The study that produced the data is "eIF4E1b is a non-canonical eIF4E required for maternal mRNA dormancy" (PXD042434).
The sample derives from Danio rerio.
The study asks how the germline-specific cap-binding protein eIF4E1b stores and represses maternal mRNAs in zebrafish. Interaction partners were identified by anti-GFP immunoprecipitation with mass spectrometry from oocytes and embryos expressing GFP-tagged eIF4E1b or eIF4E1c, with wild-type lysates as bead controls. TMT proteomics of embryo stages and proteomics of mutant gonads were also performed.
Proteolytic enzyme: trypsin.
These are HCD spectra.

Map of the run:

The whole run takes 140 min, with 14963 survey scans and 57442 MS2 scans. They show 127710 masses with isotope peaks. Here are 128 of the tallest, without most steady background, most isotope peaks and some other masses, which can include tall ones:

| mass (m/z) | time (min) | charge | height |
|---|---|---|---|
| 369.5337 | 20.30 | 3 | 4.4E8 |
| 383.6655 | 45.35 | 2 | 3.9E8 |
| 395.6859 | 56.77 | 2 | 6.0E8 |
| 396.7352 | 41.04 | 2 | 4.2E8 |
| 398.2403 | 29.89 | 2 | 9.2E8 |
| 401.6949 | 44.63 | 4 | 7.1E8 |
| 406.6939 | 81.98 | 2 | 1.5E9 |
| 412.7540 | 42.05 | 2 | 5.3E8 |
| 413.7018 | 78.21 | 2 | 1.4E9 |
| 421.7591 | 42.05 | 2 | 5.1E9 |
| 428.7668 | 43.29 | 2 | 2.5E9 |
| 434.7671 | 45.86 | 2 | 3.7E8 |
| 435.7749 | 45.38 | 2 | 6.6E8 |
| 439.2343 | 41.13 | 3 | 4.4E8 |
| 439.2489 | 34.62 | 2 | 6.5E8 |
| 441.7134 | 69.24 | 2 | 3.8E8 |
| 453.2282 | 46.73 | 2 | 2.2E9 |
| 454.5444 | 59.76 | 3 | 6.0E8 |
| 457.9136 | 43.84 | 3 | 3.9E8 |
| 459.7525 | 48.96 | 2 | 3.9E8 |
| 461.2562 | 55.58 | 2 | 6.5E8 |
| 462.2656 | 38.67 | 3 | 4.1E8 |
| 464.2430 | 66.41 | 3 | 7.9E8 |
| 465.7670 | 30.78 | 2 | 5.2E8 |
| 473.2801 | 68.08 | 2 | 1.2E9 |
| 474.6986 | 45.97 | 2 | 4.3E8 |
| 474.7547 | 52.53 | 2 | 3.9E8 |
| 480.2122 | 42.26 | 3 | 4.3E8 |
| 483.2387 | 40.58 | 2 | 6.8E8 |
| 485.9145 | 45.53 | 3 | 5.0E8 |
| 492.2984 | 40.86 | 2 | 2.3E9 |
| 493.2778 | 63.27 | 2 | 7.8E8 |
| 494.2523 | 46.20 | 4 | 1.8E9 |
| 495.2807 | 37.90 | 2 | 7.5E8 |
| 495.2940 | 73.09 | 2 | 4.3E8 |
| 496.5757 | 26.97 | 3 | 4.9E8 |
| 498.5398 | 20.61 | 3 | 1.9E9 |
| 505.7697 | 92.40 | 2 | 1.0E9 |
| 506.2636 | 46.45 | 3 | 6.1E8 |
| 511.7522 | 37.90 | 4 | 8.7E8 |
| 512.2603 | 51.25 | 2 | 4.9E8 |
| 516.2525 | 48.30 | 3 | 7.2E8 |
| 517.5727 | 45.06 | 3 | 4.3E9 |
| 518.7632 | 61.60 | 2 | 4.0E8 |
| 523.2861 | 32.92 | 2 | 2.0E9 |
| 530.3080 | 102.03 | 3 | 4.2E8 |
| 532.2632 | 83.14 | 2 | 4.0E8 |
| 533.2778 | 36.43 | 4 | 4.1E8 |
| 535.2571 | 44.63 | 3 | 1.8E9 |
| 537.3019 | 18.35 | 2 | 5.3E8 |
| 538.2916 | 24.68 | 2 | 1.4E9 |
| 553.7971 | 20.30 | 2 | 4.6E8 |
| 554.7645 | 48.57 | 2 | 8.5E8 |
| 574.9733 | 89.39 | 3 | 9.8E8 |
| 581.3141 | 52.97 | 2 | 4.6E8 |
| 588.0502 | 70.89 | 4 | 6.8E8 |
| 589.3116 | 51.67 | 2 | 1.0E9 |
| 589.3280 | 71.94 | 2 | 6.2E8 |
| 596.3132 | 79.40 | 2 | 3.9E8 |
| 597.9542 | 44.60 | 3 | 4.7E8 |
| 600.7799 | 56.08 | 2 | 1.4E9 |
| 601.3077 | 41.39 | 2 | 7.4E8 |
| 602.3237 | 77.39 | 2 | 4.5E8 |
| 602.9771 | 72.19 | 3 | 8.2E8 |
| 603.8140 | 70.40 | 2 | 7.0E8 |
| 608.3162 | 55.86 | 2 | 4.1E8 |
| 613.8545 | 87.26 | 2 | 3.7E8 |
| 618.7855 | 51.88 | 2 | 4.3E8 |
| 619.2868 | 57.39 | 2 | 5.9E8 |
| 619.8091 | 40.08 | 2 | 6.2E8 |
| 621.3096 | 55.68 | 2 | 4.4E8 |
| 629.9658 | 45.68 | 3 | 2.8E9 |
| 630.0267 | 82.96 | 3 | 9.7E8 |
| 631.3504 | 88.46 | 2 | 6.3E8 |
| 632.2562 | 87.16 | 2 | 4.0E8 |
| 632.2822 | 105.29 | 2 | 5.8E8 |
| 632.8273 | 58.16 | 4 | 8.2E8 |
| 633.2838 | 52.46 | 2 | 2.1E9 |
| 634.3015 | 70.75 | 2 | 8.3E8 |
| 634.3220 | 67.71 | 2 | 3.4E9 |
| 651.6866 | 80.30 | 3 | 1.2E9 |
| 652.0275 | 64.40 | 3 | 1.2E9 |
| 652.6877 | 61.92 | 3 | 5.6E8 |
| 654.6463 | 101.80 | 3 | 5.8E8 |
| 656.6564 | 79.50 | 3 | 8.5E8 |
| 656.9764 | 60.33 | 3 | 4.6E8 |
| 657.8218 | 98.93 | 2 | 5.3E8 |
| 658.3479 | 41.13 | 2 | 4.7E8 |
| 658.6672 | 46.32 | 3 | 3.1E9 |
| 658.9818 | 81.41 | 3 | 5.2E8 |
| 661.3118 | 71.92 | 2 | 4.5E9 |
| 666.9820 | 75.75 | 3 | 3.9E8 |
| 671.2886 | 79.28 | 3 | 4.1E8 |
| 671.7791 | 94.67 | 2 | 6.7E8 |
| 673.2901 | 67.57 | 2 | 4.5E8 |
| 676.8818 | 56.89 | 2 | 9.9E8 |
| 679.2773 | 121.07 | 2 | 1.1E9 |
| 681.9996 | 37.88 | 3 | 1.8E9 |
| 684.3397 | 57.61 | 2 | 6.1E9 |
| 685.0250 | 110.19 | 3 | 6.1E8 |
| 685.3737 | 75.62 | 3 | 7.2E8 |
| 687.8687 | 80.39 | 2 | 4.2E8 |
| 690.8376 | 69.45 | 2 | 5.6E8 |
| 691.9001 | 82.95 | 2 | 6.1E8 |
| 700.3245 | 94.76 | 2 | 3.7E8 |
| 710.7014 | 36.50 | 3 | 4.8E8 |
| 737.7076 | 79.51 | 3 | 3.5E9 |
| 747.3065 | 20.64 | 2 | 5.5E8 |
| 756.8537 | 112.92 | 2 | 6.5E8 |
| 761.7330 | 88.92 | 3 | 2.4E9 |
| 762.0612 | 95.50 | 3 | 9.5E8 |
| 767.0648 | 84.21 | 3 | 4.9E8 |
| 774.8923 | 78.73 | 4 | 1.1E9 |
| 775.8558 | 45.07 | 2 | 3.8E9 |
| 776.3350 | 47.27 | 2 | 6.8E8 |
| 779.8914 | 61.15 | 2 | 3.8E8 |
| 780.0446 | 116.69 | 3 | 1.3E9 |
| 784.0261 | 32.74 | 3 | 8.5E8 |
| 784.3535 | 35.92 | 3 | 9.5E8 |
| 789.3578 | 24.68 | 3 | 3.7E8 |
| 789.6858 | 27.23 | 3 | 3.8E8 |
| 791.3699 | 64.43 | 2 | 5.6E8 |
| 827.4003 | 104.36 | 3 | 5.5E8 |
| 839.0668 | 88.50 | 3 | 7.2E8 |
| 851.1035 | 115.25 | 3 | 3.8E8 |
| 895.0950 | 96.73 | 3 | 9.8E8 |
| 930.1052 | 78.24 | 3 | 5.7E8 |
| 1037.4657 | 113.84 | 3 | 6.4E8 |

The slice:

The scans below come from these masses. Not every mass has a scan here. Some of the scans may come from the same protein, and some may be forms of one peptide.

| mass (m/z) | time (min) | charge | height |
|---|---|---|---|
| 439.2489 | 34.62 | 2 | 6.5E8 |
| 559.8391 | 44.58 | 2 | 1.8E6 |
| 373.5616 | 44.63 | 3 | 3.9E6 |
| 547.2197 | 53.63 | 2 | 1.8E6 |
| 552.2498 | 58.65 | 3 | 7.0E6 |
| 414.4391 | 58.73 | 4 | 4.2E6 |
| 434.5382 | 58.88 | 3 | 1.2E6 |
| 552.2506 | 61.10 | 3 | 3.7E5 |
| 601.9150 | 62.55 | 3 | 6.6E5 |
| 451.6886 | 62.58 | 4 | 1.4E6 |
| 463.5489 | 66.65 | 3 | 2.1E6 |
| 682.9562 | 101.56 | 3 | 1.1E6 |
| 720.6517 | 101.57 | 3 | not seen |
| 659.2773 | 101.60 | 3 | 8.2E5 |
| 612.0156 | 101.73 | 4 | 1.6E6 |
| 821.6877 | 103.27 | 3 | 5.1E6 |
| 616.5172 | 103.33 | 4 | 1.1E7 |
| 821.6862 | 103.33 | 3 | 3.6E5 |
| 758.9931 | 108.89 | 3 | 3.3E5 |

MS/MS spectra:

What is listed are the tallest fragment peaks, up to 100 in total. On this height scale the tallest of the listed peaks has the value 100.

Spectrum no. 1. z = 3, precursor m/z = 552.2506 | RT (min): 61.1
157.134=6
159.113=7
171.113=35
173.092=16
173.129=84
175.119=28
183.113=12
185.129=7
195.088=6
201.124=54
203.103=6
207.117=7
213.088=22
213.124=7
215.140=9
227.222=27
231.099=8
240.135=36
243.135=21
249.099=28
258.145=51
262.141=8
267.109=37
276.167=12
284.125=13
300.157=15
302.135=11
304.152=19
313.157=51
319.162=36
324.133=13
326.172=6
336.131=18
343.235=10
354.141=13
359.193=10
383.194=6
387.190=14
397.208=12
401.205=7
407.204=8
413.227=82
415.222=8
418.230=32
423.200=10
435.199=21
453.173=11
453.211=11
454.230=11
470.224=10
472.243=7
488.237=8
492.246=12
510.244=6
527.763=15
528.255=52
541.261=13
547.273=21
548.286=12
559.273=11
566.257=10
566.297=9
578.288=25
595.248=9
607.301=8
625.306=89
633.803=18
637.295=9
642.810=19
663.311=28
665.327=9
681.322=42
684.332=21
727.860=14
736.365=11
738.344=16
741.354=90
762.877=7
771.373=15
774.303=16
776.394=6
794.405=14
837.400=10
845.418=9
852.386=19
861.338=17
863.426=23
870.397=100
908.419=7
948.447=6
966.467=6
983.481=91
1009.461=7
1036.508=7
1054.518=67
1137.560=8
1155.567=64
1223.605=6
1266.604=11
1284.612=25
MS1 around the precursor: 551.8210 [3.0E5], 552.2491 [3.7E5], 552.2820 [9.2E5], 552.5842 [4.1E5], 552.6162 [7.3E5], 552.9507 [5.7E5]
Candidates, best first:
1. EHSVLDLSC[+45.9877]PDHTR (90%)
From: L-rhamnose-binding lectin ELEL-1-like (si:dkeyp-98a7.7, A0AC58IHW5)
Annotated peaks: 175.12 = y1 +R; 276.17 = y2 +T; 413.23 = y3 +H; 207.12 = y3^2; 528.26 = y4 +D; 625.31 = y5 +P; 313.16 = y5^2; 774.30 = y6 +C[+45.9877]; 861.34 = y7 +S; 267.11 = b2 +EH; 354.14 = b3 +S; 453.21 = b4 +V; 566.30 = b5 +L; 681.32 = b6 +D; 794.41 = b7 +L; 510.24 = y4-18; 607.30 = y5-18; 304.15 = y5-18^2; 249.10 = b2-18; 336.13 = b3-18; 435.20 = b4-18; 548.29 = b5-18; 663.31 = b6-18; 776.39 = b7-18; 863.43 = b8-18; 415.22 = int(SVLD)

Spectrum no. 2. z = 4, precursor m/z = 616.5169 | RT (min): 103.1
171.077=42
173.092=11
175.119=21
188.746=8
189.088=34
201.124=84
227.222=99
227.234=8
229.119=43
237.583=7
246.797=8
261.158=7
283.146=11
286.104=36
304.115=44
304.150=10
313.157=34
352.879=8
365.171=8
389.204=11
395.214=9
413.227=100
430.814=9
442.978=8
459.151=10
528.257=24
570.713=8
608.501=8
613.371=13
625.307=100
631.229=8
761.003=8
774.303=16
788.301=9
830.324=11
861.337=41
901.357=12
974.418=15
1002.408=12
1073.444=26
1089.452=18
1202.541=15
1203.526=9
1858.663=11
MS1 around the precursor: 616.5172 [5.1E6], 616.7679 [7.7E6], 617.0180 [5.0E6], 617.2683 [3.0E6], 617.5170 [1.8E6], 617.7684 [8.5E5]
Against scan 1, the neutral mass is about 808.31 Da heavier. Shared peaks include scan 1's y1, y3, y4, y5, y5^2, y6 and y7.
Candidates, best first:
1. STDIATAC[+45.9877]EHSVLDLSC[+45.9877]PDHTR (90%)
From: L-rhamnose-binding lectin ELEL-1-like (si:dkeyp-98a7.7, A0AC58IHW5)
Annotated peaks: 175.12 = y1 +R; 413.23 = y3 +HT; 528.26 = y4 +D; 625.31 = y5 +P; 313.16 = y5^2; 774.30 = y6 +C[+45.9877]; 861.34 = y7 +S; 974.42 = y8 +L; 1089.45 = y9 +D; 1202.54 = y10 +L; 189.09 = b2 +ST; 304.12 = b3 +D; 395.21 = y3-18; 304.15 = y5-18^2; 171.08 = b2-18; 286.10 = b3-18; 173.09 = int(AT); 201.12 = int(LS); 229.12 = int(DI)

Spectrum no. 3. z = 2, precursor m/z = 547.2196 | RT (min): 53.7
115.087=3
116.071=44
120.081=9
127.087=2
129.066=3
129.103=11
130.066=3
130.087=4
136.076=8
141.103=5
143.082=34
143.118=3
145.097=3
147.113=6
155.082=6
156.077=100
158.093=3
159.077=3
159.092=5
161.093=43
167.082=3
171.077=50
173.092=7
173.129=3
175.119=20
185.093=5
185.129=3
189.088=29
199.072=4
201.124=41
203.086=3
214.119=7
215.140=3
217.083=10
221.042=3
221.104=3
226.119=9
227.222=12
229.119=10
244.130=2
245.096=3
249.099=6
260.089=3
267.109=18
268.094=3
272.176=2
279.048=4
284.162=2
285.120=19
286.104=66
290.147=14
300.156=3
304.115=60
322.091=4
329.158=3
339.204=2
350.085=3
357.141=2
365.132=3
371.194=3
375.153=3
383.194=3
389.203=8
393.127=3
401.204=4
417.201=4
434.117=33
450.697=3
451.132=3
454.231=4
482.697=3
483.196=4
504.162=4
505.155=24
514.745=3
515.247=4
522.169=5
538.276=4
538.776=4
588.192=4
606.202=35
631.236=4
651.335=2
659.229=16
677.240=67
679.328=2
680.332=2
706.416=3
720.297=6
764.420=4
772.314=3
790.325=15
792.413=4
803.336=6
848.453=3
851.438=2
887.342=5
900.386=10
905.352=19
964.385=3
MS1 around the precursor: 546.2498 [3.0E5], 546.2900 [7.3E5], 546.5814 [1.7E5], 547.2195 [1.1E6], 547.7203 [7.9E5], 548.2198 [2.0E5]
Candidates, best first:
1. STDIATAC[+45.9877]EH (90%)
From: L-rhamnose-binding lectin ELEL-1-like (si:dkeyp-98a7.7, A0AC58IHW5)
Annotated peaks: 156.08 = y1 +H; 285.12 = y2 +E; 434.12 = y3 +C[+45.9877]; 505.16 = y4 +A; 606.20 = y5 +T; 677.24 = y6 +A; 790.33 = y7 +I; 905.35 = y8 +D; 189.09 = b2 +ST; 304.12 = b3 +D; 417.20 = b4 +I; 267.11 = y2-18; 588.19 = y5-18; 659.23 = y6-18; 772.31 = y7-18; 887.34 = y8-18; 171.08 = b2-18; 286.10 = b3-18; 161.09 = a2; 389.20 = a4; 145.10 = int(AT-28); 155.08 = int(AT-18); 173.09 = int(AT); 185.13 = int(IA); 199.07 = int(TD-18); 201.12 = int(DI-28); 217.08 = int(TD); 221.04 = int(AC[+45.9877]); 226.12 = int(ATA-18); 229.12 = int(DI); 244.13 = int(ATA); 279.05 = int(C[+45.9877]E); 300.16 = int(DIA); 322.09 = int(TAC[+45.9877]); 350.09 = int(AC[+45.9877]E); 393.13 = int(ATAC[+45.9877]); 401.20 = int(TDIA); 451.13 = int(TAC[+45.9877]E)

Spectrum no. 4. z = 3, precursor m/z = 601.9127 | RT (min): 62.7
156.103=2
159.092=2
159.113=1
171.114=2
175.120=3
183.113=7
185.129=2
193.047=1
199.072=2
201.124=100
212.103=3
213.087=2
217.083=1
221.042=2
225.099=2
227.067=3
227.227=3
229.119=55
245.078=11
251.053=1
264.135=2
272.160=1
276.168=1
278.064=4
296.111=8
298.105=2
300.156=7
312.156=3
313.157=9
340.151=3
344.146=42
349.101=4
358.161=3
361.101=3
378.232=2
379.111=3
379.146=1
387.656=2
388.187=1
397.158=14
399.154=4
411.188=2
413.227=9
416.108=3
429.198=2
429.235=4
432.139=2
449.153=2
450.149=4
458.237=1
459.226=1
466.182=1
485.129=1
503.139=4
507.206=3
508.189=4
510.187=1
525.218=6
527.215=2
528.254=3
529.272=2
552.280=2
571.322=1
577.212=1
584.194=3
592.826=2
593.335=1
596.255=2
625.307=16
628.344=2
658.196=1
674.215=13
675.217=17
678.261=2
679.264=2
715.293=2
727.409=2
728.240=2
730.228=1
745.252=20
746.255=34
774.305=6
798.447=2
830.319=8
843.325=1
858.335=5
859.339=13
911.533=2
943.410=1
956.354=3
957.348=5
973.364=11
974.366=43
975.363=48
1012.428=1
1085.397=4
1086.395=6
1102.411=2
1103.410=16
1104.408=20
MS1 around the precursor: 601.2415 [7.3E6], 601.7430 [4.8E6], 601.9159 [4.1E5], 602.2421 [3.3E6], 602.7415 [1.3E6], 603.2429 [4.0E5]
Against scan 1, the neutral mass is about 148.99 Da heavier. Recurring here: that scan's y1, y2, y3, y4, y5, y5^2 and y6. Moved by the same mass: scan 1's b3 to 503.14 (b4 here), b5 to 715.29 (b6 here), b6 to 830.32 (b7 here), b7 to 943.41 (b8 here).
Candidates, best first:
1. C[+45.9877]EHSVLDLSC[+45.9877]PDHTR (90%)
From: L-rhamnose-binding lectin ELEL-1-like (si:dkeyp-98a7.7, A0AC58IHW5)
Annotated peaks: 175.12 = y1 +R; 276.17 = y2 +T; 413.23 = y3 +H; 528.25 = y4 +D; 625.31 = y5 +P; 313.16 = y5^2; 774.31 = y6 +C[+45.9877]; 387.66 = y6^2; 416.11 = b3 +C[+45.9877]EH; 503.14 = b4 +S; 715.29 = b6 +VL; 830.32 = b7 +D; 943.41 = b8 +L; 379.15 = y6-17^2; 843.33 = y7-18; 485.13 = b4-18; 584.19 = b5-18; 1012.43 = b9-18; 251.05 = a2

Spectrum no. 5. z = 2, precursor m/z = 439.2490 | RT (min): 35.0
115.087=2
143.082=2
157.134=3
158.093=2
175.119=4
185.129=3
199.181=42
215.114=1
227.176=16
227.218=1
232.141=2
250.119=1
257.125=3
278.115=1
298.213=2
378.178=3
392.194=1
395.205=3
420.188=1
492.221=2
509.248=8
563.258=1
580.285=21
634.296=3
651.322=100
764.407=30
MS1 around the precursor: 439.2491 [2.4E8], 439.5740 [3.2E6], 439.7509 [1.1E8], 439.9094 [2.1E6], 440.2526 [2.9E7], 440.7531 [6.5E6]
Candidates, best first:
1. ILAANYGR (70%)
2. IIAANYGR (30%)
Leucine and isoleucine cannot be told apart here.
From: L-rhamnose-binding lectin ELEL-1-like (si:dkeyp-98a7.7, A0AC58IHW5)
Annotated peaks (best match): 175.12 = y1 +R; 232.14 = y2 +G; 395.21 = y3 +Y; 509.25 = y4 +N; 580.29 = y5 +A; 651.32 = y6 +A; 764.41 = y7 +L; 227.18 = b2 +IL; 298.21 = b3 +A; 158.09 = y1-17; 215.11 = y2-17; 378.18 = y3-17; 492.22 = y4-17; 563.26 = y5-17; 634.30 = y6-17; 199.18 = a2; 115.09 = int(AA-28); 143.08 = int(AA); 157.13 = int(LA-28); 185.13 = int(LA); 250.12 = int(NY-28); 257.13 = int(AAN); 278.12 = int(NY); 420.19 = int(AANY)

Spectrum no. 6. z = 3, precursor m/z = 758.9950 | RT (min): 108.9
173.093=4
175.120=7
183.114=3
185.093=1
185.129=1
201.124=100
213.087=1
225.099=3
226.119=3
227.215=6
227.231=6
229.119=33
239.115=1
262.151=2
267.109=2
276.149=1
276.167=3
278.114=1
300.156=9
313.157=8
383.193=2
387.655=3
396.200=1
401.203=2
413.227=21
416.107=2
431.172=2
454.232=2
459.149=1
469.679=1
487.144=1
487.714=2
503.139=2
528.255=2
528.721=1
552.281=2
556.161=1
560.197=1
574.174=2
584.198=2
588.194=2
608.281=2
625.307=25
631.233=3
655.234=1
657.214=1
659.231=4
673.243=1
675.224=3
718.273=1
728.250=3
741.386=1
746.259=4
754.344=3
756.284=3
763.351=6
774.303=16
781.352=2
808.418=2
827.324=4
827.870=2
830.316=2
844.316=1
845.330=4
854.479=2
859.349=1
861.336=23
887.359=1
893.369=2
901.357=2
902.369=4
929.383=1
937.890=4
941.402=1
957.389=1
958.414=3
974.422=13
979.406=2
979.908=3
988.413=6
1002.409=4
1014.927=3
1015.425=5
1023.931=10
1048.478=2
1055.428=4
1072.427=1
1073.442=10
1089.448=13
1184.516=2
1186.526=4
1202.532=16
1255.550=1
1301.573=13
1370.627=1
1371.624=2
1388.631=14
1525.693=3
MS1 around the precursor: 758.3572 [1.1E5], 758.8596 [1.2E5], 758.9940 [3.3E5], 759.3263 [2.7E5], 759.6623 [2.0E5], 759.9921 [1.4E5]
Relative to scan 2, this peptide measures about 188.08 Da lighter. Recurring here: scan 2's y4, y5, y5^2, y6, y7, y8, y9 and y10.
Candidates, best first:
1. DIATAC[+45.9877]EHSVLDLSC[+45.9877]PDHTR (90%)
From: L-rhamnose-binding lectin ELEL-1-like (si:dkeyp-98a7.7, A0AC58IHW5)
Annotated peaks: 175.12 = y1 +R; 276.17 = y2 +T; 413.23 = y3 +H; 528.26 = y4 +D; 625.31 = y5 +P; 313.16 = y5^2; 774.30 = y6 +C[+45.9877]; 387.66 = y6^2; 861.34 = y7 +S; 431.17 = y7^2; 974.42 = y8 +L; 487.71 = y8^2; 1089.45 = y9 +D; 1202.53 = y10 +L; 1388.63 = y12 +SV; 1525.69 = y13 +H; 763.35 = y13^2; 827.87 = y14^2 +E; 902.37 = y15^2 +C[+45.9877]; 937.89 = y16^2 +A; 988.41 = y17^2 +T; 1023.93 = y18^2 +A; 229.12 = b2 +DI; 300.16 = b3 +A; 401.20 = b4 +T; 1073.44 = b10; 1186.53 = b11 +L; 396.20 = y3-17; 608.28 = y5-17; 844.32 = y7-17; 957.39 = y8-17; 1072.43 = y9-17; 1184.52 = y10-18; 1370.63 = y12-18; 754.34 = y13-18^2; 893.37 = y15-18^2; 929.38 = y16-17^2; 979.41 = y17-18^2; 979.91 = y17-17^2; 1014.93 = y18-18^2; 1015.43 = y18-17^2; 383.19 = b4-18; 454.23 = b5-18; 1055.43 = b10-18; 201.12 = a2; 173.09 = int(AT); 185.09 = int(PD-28); 185.13 = int(IA); 213.09 = int(PD); 225.10 = int(HS); 239.12 = int(HT); 267.11 = int(EH); 416.11 = int(C[+45.9877]EH); 487.14 = int(AC[+45.9877]EH); 503.14 = int(C[+45.9877]EHS); 1371.62 = y12-18+i

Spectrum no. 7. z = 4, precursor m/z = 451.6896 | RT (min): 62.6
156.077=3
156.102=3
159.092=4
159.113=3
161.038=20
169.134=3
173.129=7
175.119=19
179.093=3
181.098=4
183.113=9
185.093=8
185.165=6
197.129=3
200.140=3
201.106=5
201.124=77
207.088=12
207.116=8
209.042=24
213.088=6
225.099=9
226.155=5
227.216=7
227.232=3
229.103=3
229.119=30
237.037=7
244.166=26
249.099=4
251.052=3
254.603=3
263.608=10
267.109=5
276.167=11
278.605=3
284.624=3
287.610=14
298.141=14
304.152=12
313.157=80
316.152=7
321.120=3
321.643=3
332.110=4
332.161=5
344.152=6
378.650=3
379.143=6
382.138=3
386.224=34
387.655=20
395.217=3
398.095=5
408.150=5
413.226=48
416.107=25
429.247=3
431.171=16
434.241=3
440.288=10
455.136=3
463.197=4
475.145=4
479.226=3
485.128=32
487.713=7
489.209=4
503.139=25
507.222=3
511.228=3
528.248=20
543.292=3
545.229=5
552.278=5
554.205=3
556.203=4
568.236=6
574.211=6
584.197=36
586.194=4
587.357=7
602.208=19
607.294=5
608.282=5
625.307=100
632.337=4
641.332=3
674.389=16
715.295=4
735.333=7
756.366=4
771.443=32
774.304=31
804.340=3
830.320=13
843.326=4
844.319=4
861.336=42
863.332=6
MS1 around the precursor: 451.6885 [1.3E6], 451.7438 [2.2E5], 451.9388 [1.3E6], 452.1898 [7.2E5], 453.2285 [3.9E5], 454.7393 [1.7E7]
The same neutral mass as scan 4, in a different charge state and at about the same time. Recurring here: that scan's y1, y2, y3, y4, y5, y5^2, y6 and y6^2.
Candidates, best first:
1. C[+45.9877]EHSVLDLSC[+45.9877]PDHTR (90%)
From: L-rhamnose-binding lectin ELEL-1-like (si:dkeyp-98a7.7, A0AC58IHW5)
Annotated peaks: 175.12 = y1 +R; 276.17 = y2 +T; 413.23 = y3 +H; 207.12 = y3^2; 528.25 = y4 +D; 625.31 = y5 +P; 313.16 = y5^2; 774.30 = y6 +C[+45.9877]; 387.66 = y6^2; 861.34 = y7 +S; 431.17 = y7^2; 487.71 = y8^2 +L; 545.23 = y9^2 +D; 416.11 = b3 +C[+45.9877]EH; 503.14 = b4 +S; 602.21 = b5 +V; 715.30 = b6 +L; 830.32 = b7 +D; 395.22 = y3-18; 511.23 = y4-17; 607.29 = y5-18; 608.28 = y5-17; 304.15 = y5-18^2; 378.65 = y6-18^2; 379.14 = y6-17^2; 843.33 = y7-18; 398.10 = b3-18; 485.13 = b4-18; 584.20 = b5-18; 463.20 = b8-18^2; 251.05 = a2; 475.15 = a4; 574.21 = a5; 173.13 = int(LS-28); 183.11 = int(LS-18); 185.09 = int(PD-28); 201.12 = int(LS); 207.09 = int(HS-18); 209.04 = int(SC[+45.9877]-28); 213.09 = int(PD); 225.10 = int(HS); 229.12 = int(LD); 237.04 = int(SC[+45.9877]); 249.10 = int(EH-18); 267.11 = int(EH); 298.14 = int(DLS-18); 316.15 = int(DLS)

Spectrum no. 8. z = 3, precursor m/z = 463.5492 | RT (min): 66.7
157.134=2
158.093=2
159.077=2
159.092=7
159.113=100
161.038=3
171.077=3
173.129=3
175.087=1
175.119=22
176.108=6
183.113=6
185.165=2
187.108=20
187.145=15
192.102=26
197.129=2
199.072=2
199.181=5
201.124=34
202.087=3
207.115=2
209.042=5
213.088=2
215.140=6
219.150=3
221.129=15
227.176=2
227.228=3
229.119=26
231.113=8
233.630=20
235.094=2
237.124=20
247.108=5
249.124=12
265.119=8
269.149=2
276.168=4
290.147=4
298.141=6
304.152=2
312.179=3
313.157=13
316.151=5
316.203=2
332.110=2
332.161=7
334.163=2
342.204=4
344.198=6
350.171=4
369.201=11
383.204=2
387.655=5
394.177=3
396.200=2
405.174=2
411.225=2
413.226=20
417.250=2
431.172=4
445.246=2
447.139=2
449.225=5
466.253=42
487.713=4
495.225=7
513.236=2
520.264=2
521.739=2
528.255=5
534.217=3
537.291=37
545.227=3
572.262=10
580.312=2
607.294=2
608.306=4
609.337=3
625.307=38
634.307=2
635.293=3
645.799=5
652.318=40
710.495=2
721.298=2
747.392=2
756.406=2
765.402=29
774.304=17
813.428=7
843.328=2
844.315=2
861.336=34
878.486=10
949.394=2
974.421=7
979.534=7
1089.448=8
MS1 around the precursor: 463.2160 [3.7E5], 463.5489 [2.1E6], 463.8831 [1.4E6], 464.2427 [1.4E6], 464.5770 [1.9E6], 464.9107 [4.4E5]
Relative to scan 1, this peptide measures about 266.10 Da lighter. Recurring here: scan 1's y2, y3, y3^2, y4, y5, y5^2, y6 and y7. Moved by the same mass: that scan's b4 to 187.11 (b2 here).
Candidates, best first:
1. SVLDLSC[+45.9877]PDHTR (90%)
From: L-rhamnose-binding lectin ELEL-1-like (si:dkeyp-98a7.7, A0AC58IHW5)
Annotated peaks: 175.12 = y1 +R; 276.17 = y2 +T; 413.23 = y3 +H; 207.12 = y3^2; 528.26 = y4 +D; 625.31 = y5 +P; 313.16 = y5^2; 774.30 = y6 +C[+45.9877]; 387.66 = y6^2; 861.34 = y7 +S; 431.17 = y7^2; 974.42 = y8 +L; 487.71 = y8^2; 1089.45 = y9 +D; 545.23 = y9^2; 187.11 = b2 +SV; 158.09 = y1-17; 396.20 = y3-17; 607.29 = y5-18; 304.15 = y5-18^2; 843.33 = y7-18; 844.32 = y7-17; 159.11 = a2; 298.14 = int(DLS-18); 316.15 = int(DLS); 342.20 = int(LDL)

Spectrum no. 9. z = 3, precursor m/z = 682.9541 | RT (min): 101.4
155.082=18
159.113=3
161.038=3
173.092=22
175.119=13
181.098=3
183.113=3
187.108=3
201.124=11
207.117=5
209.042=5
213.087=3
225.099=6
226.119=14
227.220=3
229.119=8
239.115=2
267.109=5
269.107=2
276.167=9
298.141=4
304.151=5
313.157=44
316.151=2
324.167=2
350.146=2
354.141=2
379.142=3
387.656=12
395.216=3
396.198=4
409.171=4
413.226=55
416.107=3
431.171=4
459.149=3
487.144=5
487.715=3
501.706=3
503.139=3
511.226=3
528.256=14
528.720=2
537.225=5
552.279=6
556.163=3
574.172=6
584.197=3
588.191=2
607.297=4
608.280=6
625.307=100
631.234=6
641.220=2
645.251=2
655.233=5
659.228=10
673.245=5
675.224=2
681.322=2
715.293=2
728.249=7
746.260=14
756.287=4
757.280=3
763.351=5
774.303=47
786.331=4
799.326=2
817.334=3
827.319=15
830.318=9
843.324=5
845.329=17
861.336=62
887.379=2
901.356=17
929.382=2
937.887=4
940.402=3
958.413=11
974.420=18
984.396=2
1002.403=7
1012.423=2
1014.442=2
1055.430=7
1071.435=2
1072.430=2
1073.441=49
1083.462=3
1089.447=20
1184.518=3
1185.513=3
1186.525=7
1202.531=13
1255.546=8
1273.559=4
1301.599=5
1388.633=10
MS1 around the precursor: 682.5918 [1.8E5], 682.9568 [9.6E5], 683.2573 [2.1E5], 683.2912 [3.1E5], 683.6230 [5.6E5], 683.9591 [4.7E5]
Relative to scan 6, this peptide measures about 228.12 Da lighter. Recurring here: scan 6's y7^2, y8, y8^2, y9, y10, y12, y13^2 and y16^2. Shifted by that mass: scan 6's b10 to 845.33 (b8 here), b11 to 958.41 (b9 here).
Candidates, best first:
1. ATAC[+45.9877]EHSVLDLSC[+45.9877]PDHTR (90%)
From: L-rhamnose-binding lectin ELEL-1-like (si:dkeyp-98a7.7, A0AC58IHW5)
Annotated peaks: 175.12 = y1 +R; 276.17 = y2 +T; 413.23 = y3 +H; 207.12 = y3^2; 528.26 = y4 +D; 625.31 = y5 +P; 313.16 = y5^2; 774.30 = y6 +C[+45.9877]; 387.66 = y6^2; 861.34 = y7 +S; 431.17 = y7^2; 974.42 = y8 +L; 487.72 = y8^2; 1089.45 = y9 +D; 1202.53 = y10 +L; 1301.60 = y11 +V; 1388.63 = y12 +S; 763.35 = y13^2 +H; 937.89 = y16^2 +AC[+45.9877]E; 173.09 = b2 +AT; 659.23 = b6; 746.26 = b7 +S; 845.33 = b8 +V; 958.41 = b9 +L; 1073.44 = b10 +D; 537.23 = b10^2; 1186.53 = b11 +L; 1273.56 = b12 +S; 395.22 = y3-18; 396.20 = y3-17; 511.23 = y4-17; 607.30 = y5-18; 608.28 = y5-17; 304.15 = y5-18^2; 756.29 = y6-18; 757.28 = y6-17; 379.14 = y6-17^2; 843.32 = y7-18; 1071.44 = y9-18; 1072.43 = y9-17; 1184.52 = y10-18; 1185.51 = y10-17; 929.38 = y16-17^2; 155.08 = b2-18; 226.12 = b3-18; 641.22 = b6-18; 728.25 = b7-18; 827.32 = b8-18; 940.40 = b9-18; 1055.43 = b10-18; 1255.55 = b12-18; 631.23 = a6; 817.33 = a8; 159.11 = int(SV-28); 183.11 = int(LS-18); 187.11 = int(SV); 201.12 = int(LS); 213.09 = int(PD); 225.10 = int(HS); 229.12 = int(LD); 239.12 = int(HT); 267.11 = int(EH); 298.14 = int(DLS-18); 316.15 = int(DLS); 324.17 = int(HSV); 350.15 = int(PDH); 354.14 = int(EHS); 416.11 = int(C[+45.9877]EH); 487.14 = int(AC[+45.9877]EH); 503.14 = int(C[+45.9877]EHS)

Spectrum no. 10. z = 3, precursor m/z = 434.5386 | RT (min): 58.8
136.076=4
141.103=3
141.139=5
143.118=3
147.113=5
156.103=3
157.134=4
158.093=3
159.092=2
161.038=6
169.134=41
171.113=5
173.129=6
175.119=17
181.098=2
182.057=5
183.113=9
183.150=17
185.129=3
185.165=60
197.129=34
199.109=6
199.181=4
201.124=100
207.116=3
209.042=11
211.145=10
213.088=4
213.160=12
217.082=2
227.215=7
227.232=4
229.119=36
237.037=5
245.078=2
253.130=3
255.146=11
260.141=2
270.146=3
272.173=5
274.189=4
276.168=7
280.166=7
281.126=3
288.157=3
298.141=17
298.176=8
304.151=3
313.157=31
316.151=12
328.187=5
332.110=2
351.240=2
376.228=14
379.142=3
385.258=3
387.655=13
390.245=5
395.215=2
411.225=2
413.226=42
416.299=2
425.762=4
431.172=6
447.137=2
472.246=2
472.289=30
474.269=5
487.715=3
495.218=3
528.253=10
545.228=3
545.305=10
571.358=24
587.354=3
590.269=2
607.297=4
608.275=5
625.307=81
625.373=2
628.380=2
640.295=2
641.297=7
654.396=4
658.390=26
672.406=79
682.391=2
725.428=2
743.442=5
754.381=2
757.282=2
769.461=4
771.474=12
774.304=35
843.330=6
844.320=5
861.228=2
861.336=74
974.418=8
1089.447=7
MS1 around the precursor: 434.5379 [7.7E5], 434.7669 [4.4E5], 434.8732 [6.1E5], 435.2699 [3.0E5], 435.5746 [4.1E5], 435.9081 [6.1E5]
Relative to scan 8, the neutral mass is about 87.03 Da lighter. Recurring here: scan 8's y6, y6^2, y7, y7^2, y8, y8^2, y9 and y9^2.
Candidates, best first:
1. VLDLSC[+45.9877]PDHTR (90%)
From: L-rhamnose-binding lectin ELEL-1-like (si:dkeyp-98a7.7, A0AC58IHW5)
Annotated peaks: 175.12 = y1 +R; 276.17 = y2 +T; 413.23 = y3 +H; 207.12 = y3^2; 528.25 = y4 +D; 625.31 = y5 +P; 313.16 = y5^2; 774.30 = y6 +C[+45.9877]; 387.66 = y6^2; 861.34 = y7 +S; 431.17 = y7^2; 974.42 = y8 +L; 487.72 = y8^2; 1089.45 = y9 +D; 545.23 = y9^2; 213.16 = b2 +VL; 328.19 = b3 +D; 158.09 = y1-17; 395.22 = y3-18; 607.30 = y5-18; 608.28 = y5-17; 304.15 = y5-18^2; 757.28 = y6-17; 379.14 = y6-17^2; 843.33 = y7-18; 185.17 = a2; 298.14 = int(DLS-18); 316.15 = int(DLS)

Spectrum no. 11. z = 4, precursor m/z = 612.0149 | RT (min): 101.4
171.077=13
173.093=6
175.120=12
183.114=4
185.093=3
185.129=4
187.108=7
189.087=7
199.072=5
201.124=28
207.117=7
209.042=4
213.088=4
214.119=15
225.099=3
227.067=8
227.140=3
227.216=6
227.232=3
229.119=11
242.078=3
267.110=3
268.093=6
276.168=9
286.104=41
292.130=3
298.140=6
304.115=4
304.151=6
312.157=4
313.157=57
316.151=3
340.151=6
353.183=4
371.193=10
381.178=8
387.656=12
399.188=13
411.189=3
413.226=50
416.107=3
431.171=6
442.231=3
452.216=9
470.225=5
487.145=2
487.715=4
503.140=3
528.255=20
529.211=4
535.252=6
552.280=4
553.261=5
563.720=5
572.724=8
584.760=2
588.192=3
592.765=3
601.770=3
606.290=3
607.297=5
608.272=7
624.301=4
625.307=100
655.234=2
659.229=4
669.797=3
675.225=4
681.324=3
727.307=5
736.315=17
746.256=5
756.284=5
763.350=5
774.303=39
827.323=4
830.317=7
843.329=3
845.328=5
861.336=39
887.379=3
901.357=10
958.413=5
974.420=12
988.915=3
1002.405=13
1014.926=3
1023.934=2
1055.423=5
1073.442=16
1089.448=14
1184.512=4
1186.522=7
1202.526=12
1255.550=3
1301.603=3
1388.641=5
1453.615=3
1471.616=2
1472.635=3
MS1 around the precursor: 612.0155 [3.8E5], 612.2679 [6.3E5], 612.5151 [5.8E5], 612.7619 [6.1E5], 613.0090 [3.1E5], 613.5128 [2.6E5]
Candidates, best first: unassigned

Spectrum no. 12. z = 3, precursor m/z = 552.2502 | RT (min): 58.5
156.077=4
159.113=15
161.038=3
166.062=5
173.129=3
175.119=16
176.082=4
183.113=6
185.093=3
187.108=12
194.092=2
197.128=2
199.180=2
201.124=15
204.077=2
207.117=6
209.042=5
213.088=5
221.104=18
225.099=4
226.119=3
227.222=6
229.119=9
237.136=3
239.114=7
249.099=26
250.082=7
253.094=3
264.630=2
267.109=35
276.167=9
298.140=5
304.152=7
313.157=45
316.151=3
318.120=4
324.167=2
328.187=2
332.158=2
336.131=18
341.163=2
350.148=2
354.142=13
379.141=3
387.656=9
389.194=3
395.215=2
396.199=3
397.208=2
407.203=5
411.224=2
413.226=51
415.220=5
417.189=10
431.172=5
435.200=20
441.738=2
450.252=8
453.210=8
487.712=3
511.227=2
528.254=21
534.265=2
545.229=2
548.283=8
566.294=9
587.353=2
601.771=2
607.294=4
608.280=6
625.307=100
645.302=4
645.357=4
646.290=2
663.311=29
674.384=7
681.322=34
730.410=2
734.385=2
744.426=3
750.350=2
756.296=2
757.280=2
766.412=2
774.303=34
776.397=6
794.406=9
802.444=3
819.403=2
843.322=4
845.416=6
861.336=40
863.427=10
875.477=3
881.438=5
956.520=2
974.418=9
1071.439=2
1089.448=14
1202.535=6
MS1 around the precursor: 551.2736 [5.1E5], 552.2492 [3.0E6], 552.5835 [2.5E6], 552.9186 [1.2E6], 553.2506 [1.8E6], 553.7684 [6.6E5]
Same precursor as scan 1, but 3 min earlier. Recurring here: scan 1's y2, y3, y3^2, y4, y5, y5^2, y6 and y7.
Candidates, best first:
1. EHSVLDLSC[+45.9877]PDHTR (90%)
From: L-rhamnose-binding lectin ELEL-1-like (si:dkeyp-98a7.7, A0AC58IHW5)
Annotated peaks: 175.12 = y1 +R; 276.17 = y2 +T; 413.23 = y3 +H; 207.12 = y3^2; 528.25 = y4 +D; 264.63 = y4^2; 625.31 = y5 +P; 313.16 = y5^2; 774.30 = y6 +C[+45.9877]; 387.66 = y6^2; 861.34 = y7 +S; 431.17 = y7^2; 974.42 = y8 +L; 487.71 = y8^2; 1089.45 = y9 +D; 545.23 = y9^2; 1202.54 = y10 +L; 601.77 = y10^2; 267.11 = b2 +EH; 354.14 = b3 +S; 453.21 = b4 +V; 566.29 = b5 +L; 681.32 = b6 +D; 341.16 = b6^2; 794.41 = b7 +L; 881.44 = b8 +S; 395.22 = y3-18; 396.20 = y3-17; 511.23 = y4-17; 607.29 = y5-18; 608.28 = y5-17; 304.15 = y5-18^2; 756.30 = y6-18; 757.28 = y6-17; 379.14 = y6-17^2; 843.32 = y7-18; 1071.44 = y9-18; 249.10 = b2-18; 336.13 = b3-18; 435.20 = b4-18; 548.28 = b5-18; 663.31 = b6-18; 332.16 = b6-18^2; 776.40 = b7-18; 863.43 = b8-18; 239.11 = a2; 766.41 = a7; 159.11 = int(SV-28); 173.13 = int(LS-28); 183.11 = int(LS-18); 185.09 = int(PD-28); 187.11 = int(SV); 201.12 = int(LS); 213.09 = int(PD); 225.10 = int(HS); 229.12 = int(LD); 253.09 = int(DH); 298.14 = int(DLS-18); 316.15 = int(DLS); 324.17 = int(HSV); 328.19 = int(VLD); 350.15 = int(PDH); 415.22 = int(SVLD)

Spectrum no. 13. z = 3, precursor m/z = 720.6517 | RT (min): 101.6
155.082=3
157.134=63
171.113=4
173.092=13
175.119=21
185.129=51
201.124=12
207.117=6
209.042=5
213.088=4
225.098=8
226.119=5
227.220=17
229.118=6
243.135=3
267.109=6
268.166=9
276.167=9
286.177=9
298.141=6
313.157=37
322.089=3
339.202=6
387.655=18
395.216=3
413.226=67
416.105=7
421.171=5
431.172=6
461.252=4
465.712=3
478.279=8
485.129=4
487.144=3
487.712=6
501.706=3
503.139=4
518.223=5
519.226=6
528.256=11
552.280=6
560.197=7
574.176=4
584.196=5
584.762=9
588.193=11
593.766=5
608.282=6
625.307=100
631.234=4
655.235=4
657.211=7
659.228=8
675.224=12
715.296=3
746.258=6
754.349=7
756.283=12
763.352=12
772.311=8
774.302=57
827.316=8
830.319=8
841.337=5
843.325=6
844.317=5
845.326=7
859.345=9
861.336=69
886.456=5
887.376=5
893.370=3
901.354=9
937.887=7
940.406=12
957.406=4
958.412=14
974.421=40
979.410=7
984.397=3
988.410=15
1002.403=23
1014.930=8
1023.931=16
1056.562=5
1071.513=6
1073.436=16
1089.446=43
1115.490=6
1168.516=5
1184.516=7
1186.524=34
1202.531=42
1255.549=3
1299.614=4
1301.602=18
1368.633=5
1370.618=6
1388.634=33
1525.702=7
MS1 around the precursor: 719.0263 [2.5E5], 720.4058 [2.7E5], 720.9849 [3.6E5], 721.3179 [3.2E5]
Relative to scan 9, this peptide measures about 113.09 Da heavier. Recurring here: scan 9's y8, y8^2, y9, y10, y11, y12, y13^2 and y16^2. Shifted by that mass: scan 9's b2 to 286.18 (b3 here), b6 to 772.31 (b7 here), b7 to 859.35 (b8 here), b8 to 958.41 (b9 here), b10 to 1186.52 (b11 here).
Candidates, best first:
1. IATAC[+45.9877]EHSVLDLSC[+45.9877]PDHTR (90%)
From: L-rhamnose-binding lectin ELEL-1-like (si:dkeyp-98a7.7, A0AC58IHW5)
Annotated peaks: 175.12 = y1 +R; 276.17 = y2 +T; 413.23 = y3 +H; 207.12 = y3^2; 528.26 = y4 +D; 625.31 = y5 +P; 313.16 = y5^2; 774.30 = y6 +C[+45.9877]; 387.66 = y6^2; 861.34 = y7 +S; 431.17 = y7^2; 974.42 = y8 +L; 487.71 = y8^2; 1089.45 = y9 +D; 1202.53 = y10 +L; 1301.60 = y11 +V; 1388.63 = y12 +S; 1525.70 = y13 +H; 763.35 = y13^2; 937.89 = y16^2 +AC[+45.9877]E; 988.41 = y17^2 +T; 1023.93 = y18^2 +A; 185.13 = b2 +IA; 286.18 = b3 +T; 772.31 = b7; 859.35 = b8 +S; 958.41 = b9 +V; 1186.52 = b11 +LD; 593.77 = b11^2; 1299.61 = b12 +L; 395.22 = y3-18; 608.28 = y5-17; 843.33 = y7-18; 844.32 = y7-17; 1184.52 = y10-18; 1370.62 = y12-18; 754.35 = y13-18^2; 893.37 = y15-18^2; 979.41 = y17-18^2; 1014.93 = y18-18^2; 268.17 = b3-18; 339.20 = b4-18; 841.34 = b8-18; 421.17 = b8-18^2; 940.41 = b9-18; 1168.52 = b11-18; 584.76 = b11-18^2; 1368.63 = b13-18; 157.13 = a2; 155.08 = int(AT-18); 173.09 = int(AT); 201.12 = int(LS); 213.09 = int(PD); 225.10 = int(HS); 229.12 = int(LD); 267.11 = int(EH); 322.09 = int(TAC[+45.9877]); 416.11 = int(C[+45.9877]EH); 487.14 = int(AC[+45.9877]EH); 503.14 = int(C[+45.9877]EHS)

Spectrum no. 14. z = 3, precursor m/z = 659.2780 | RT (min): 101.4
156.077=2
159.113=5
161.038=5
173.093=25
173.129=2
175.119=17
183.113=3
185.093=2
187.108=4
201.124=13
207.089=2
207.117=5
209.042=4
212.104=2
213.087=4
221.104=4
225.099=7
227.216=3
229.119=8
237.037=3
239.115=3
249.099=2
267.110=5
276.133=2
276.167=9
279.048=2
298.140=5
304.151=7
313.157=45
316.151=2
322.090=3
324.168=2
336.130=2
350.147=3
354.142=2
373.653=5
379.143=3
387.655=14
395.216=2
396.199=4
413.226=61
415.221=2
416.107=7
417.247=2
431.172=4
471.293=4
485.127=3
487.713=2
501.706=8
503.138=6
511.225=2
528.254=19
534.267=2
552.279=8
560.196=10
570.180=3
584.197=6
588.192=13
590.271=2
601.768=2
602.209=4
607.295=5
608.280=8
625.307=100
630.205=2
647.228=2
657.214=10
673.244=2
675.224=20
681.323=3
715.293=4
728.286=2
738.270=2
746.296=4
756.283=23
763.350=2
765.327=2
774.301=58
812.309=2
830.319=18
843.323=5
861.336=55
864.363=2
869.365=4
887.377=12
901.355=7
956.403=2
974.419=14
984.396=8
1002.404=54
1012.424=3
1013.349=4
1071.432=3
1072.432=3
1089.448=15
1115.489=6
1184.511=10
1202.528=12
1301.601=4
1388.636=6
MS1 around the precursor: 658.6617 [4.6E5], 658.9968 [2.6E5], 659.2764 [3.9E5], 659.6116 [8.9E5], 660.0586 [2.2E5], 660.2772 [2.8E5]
Relative to scan 9, this peptide measures about 71.03 Da lighter. Shared peaks include scan 9's y7, y7^2, y8, y8^2, y9, y11, y12 and y13^2. Shifted by that mass, divided by the ion's charge: scan 9's b6 to 588.19 (b5 here), b7 to 675.22 (b6 here), b9 to 887.38 (b8 here), b10 to 1002.40 (b9 here), b10^2 to 501.71 (b9^2 here).
Candidates, best first:
1. TAC[+45.9877]EHSVLDLSC[+45.9877]PDHTR (90%)
From: L-rhamnose-binding lectin ELEL-1-like (si:dkeyp-98a7.7, A0AC58IHW5)
Annotated peaks: 175.12 = y1 +R; 276.17 = y2 +T; 413.23 = y3 +H; 207.12 = y3^2; 528.25 = y4 +D; 625.31 = y5 +P; 313.16 = y5^2; 861.34 = y7 +SC[+45.9877]; 431.17 = y7^2; 974.42 = y8 +L; 487.71 = y8^2; 1089.45 = y9 +D; 1301.60 = y11 +VL; 1388.64 = y12 +S; 763.35 = y13^2 +H; 173.09 = b2 +TA; 322.09 = b3 +C[+45.9877]; 588.19 = b5 +EH; 675.22 = b6 +S; 887.38 = b8 +VL; 1002.40 = b9 +D; 501.71 = b9^2; 1115.49 = b10 +L; 1202.53 = b11 +S; 601.77 = b11^2; 901.36 = b16^2; 395.22 = y3-18; 396.20 = y3-17; 511.23 = y4-17; 607.30 = y5-18; 608.28 = y5-17; 304.15 = y5-18^2; 379.14 = y6-17^2; 843.32 = y7-18; 956.40 = y8-18; 1071.43 = y9-18; 570.18 = b5-18; 657.21 = b6-18; 756.28 = b7-18; 869.37 = b8-18; 984.40 = b9-18; 1184.51 = b11-18; 560.20 = a5; 647.23 = a6; 159.11 = int(SV-28); 173.13 = int(LS-28); 183.11 = int(LS-18); 185.09 = int(PD-28); 187.11 = int(SV); 201.12 = int(LS); 207.09 = int(HS-18); 209.04 = int(SC[+45.9877]-28); 213.09 = int(PD); 221.10 = int(HT-18); 225.10 = int(HS); 229.12 = int(LD); 237.04 = int(SC[+45.9877]); 239.12 = int(HT); 249.10 = int(EH-18); 267.11 = int(EH); 279.05 = int(C[+45.9877]E); 298.14 = int(DLS-18); 316.15 = int(DLS); 324.17 = int(HSV); 336.13 = int(EHS-18); 350.15 = int(PDH); 354.14 = int(EHS); 415.22 = int(SVLD); 416.11 = int(C[+45.9877]EH); 503.14 = int(C[+45.9877]EHS); 1072.43 = y9-18+i

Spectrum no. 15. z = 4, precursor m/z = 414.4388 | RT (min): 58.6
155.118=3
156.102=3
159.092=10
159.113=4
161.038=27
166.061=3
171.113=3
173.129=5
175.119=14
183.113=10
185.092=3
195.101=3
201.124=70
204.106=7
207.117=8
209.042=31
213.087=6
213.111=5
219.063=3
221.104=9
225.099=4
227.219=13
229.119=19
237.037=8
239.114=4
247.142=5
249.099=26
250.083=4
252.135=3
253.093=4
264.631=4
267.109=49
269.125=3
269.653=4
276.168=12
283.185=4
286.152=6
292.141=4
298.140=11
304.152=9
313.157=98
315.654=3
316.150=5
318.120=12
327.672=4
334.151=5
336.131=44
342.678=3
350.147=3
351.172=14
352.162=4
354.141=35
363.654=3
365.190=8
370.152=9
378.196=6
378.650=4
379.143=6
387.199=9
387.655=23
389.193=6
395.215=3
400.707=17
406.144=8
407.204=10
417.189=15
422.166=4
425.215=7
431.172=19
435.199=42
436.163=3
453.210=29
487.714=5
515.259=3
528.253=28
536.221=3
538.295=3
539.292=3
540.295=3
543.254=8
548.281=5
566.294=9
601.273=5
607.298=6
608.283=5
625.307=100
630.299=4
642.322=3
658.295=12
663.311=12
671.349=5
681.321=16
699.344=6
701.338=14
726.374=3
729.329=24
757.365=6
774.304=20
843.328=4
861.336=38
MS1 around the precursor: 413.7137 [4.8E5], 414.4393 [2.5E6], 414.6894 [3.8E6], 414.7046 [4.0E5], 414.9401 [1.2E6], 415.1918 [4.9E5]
Same neutral mass as scan 12, at another charge and at about the same time. Recurring here: that scan's y4^2, y5, y5^2, y6, y6^2, y7, y7^2 and y8^2.
Candidates, best first:
1. EHSVLDLSC[+45.9877]PDHTR (90%)
From: L-rhamnose-binding lectin ELEL-1-like (si:dkeyp-98a7.7, A0AC58IHW5)
Annotated peaks: 175.12 = y1 +R; 276.17 = y2 +T; 207.12 = y3^2 +H; 528.25 = y4 +D; 264.63 = y4^2; 625.31 = y5 +P; 313.16 = y5^2; 774.30 = y6 +C[+45.9877]; 387.66 = y6^2; 861.34 = y7 +S; 431.17 = y7^2; 487.71 = y8^2 +L; 267.11 = b2 +EH; 354.14 = b3 +S; 453.21 = b4 +V; 566.29 = b5 +L; 681.32 = b6 +D; 395.22 = y3-18; 607.30 = y5-18; 608.28 = y5-17; 304.15 = y5-18^2; 378.65 = y6-18^2; 379.14 = y6-17^2; 843.33 = y7-18; 422.17 = y7-18^2; 536.22 = y9-18^2; 249.10 = b2-18; 336.13 = b3-18; 435.20 = b4-18; 548.28 = b5-18; 663.31 = b6-18; 239.11 = a2; 425.22 = a4; 538.30 = a5; 173.13 = int(LS-28); 183.11 = int(LS-18); 185.09 = int(PD-28); 201.12 = int(LS); 209.04 = int(SC[+45.9877]-28); 213.09 = int(PD); 225.10 = int(HS); 229.12 = int(LD); 237.04 = int(SC[+45.9877]); 253.09 = int(DH); 298.14 = int(DLS-18); 316.15 = int(DLS); 350.15 = int(PDH)

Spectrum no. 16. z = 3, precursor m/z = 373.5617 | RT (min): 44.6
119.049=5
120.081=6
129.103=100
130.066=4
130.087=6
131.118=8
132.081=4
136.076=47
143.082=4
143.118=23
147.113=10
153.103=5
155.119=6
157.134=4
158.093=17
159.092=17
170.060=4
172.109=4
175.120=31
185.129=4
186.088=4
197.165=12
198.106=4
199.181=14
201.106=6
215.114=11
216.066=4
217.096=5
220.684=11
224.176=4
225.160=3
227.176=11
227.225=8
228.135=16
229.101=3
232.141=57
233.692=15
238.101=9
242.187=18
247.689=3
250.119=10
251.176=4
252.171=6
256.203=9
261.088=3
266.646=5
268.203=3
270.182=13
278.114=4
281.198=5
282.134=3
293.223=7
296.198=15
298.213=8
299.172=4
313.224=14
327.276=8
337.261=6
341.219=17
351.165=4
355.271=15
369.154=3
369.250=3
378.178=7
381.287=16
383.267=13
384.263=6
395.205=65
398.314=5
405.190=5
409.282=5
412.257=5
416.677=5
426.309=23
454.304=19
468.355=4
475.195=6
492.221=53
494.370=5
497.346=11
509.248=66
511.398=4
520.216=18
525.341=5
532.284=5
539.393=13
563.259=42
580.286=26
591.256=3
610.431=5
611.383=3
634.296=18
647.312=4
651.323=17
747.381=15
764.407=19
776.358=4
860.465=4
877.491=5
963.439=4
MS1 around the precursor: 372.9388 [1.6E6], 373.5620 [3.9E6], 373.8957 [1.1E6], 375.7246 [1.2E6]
Candidates, best first:
1. IKILAANYGR (85%)
2. IKIIAANYGR (10%)
Leucine and isoleucine cannot be told apart here.
From: L-rhamnose-binding lectin ELEL-1-like (si:dkeyp-98a7.7, A0AC58IHW5)
Annotated peaks (best match): 175.12 = y1 +R; 232.14 = y2 +G; 395.21 = y3 +Y; 198.11 = y3^2; 509.25 = y4 +N; 580.29 = y5 +A; 651.32 = y6 +A; 764.41 = y7 +L; 877.49 = y8 +I; 242.19 = b2 +IK; 355.27 = b3 +I; 468.36 = b4 +L; 539.39 = b5 +A; 610.43 = b6 +A; 158.09 = y1-17; 215.11 = y2-17; 378.18 = y3-17; 492.22 = y4-17; 563.26 = y5-17; 282.13 = y5-17^2; 634.30 = y6-17; 747.38 = y7-17; 860.47 = y8-17; 224.18 = b2-18; 225.16 = b2-17; 337.26 = b3-18; 327.28 = a3; 511.40 = a5; 143.08 = int(AA); 157.13 = int(LA-28); 185.13 = int(LA); 186.09 = int(AN); 199.18 = int(IL-28); 227.18 = int(IL); 250.12 = int(NY-28); 278.11 = int(NY); 298.21 = int(ILA); 369.25 = int(ILAA); 426.31 = int(KILA); 136.08 = imm Y

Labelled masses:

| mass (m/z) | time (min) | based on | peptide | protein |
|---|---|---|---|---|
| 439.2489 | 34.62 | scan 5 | ILAANYGR (I or L uncertain) | si:dkeyp-98a7.7 |
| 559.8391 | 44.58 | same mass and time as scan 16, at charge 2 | IKILAANYGR | si:dkeyp-98a7.7 |
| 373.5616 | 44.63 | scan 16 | IKILAANYGR | si:dkeyp-98a7.7 |
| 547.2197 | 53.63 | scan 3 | STDIATAC[+45.9877]EH | si:dkeyp-98a7.7 |
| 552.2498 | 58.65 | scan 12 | EHSVLDLSC[+45.9877]PDHTR | si:dkeyp-98a7.7 |
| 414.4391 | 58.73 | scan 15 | EHSVLDLSC[+45.9877]PDHTR | si:dkeyp-98a7.7 |
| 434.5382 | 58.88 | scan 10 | VLDLSC[+45.9877]PDHTR | si:dkeyp-98a7.7 |
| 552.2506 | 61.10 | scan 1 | EHSVLDLSC[+45.9877]PDHTR | si:dkeyp-98a7.7 |
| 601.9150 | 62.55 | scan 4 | C[+45.9877]EHSVLDLSC[+45.9877]PDHTR | si:dkeyp-98a7.7 |
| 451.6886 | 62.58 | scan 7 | C[+45.9877]EHSVLDLSC[+45.9877]PDHTR | si:dkeyp-98a7.7 |
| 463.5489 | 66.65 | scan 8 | SVLDLSC[+45.9877]PDHTR | si:dkeyp-98a7.7 |
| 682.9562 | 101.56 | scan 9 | ATAC[+45.9877]EHSVLDLSC[+45.9877]PDHTR | si:dkeyp-98a7.7 |
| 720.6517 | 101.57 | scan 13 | IATAC[+45.9877]EHSVLDLSC[+45.9877]PDHTR | si:dkeyp-98a7.7 |
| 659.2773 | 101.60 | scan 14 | TAC[+45.9877]EHSVLDLSC[+45.9877]PDHTR | si:dkeyp-98a7.7 |
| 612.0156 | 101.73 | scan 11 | not assigned | - |
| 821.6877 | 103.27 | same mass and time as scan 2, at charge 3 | STDIATAC[+45.9877]EHSVLDLSC[+45.9877]PDHTR | si:dkeyp-98a7.7 |
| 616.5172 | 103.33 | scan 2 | STDIATAC[+45.9877]EHSVLDLSC[+45.9877]PDHTR | si:dkeyp-98a7.7 |
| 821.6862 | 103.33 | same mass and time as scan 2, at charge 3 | STDIATAC[+45.9877]EHSVLDLSC[+45.9877]PDHTR | si:dkeyp-98a7.7 |
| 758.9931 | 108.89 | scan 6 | DIATAC[+45.9877]EHSVLDLSC[+45.9877]PDHTR | si:dkeyp-98a7.7 |

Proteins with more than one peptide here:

- Scans 1, 2, 3, 4, 5, 6, 7, 8, 9, 10, 12, 13, 14, 15 and 16: 12 peptides of L-rhamnose-binding lectin ELEL-1-like (si:dkeyp-98a7.7, A0AC58IHW5). These scans cover residues 28-59 of its 128 residues.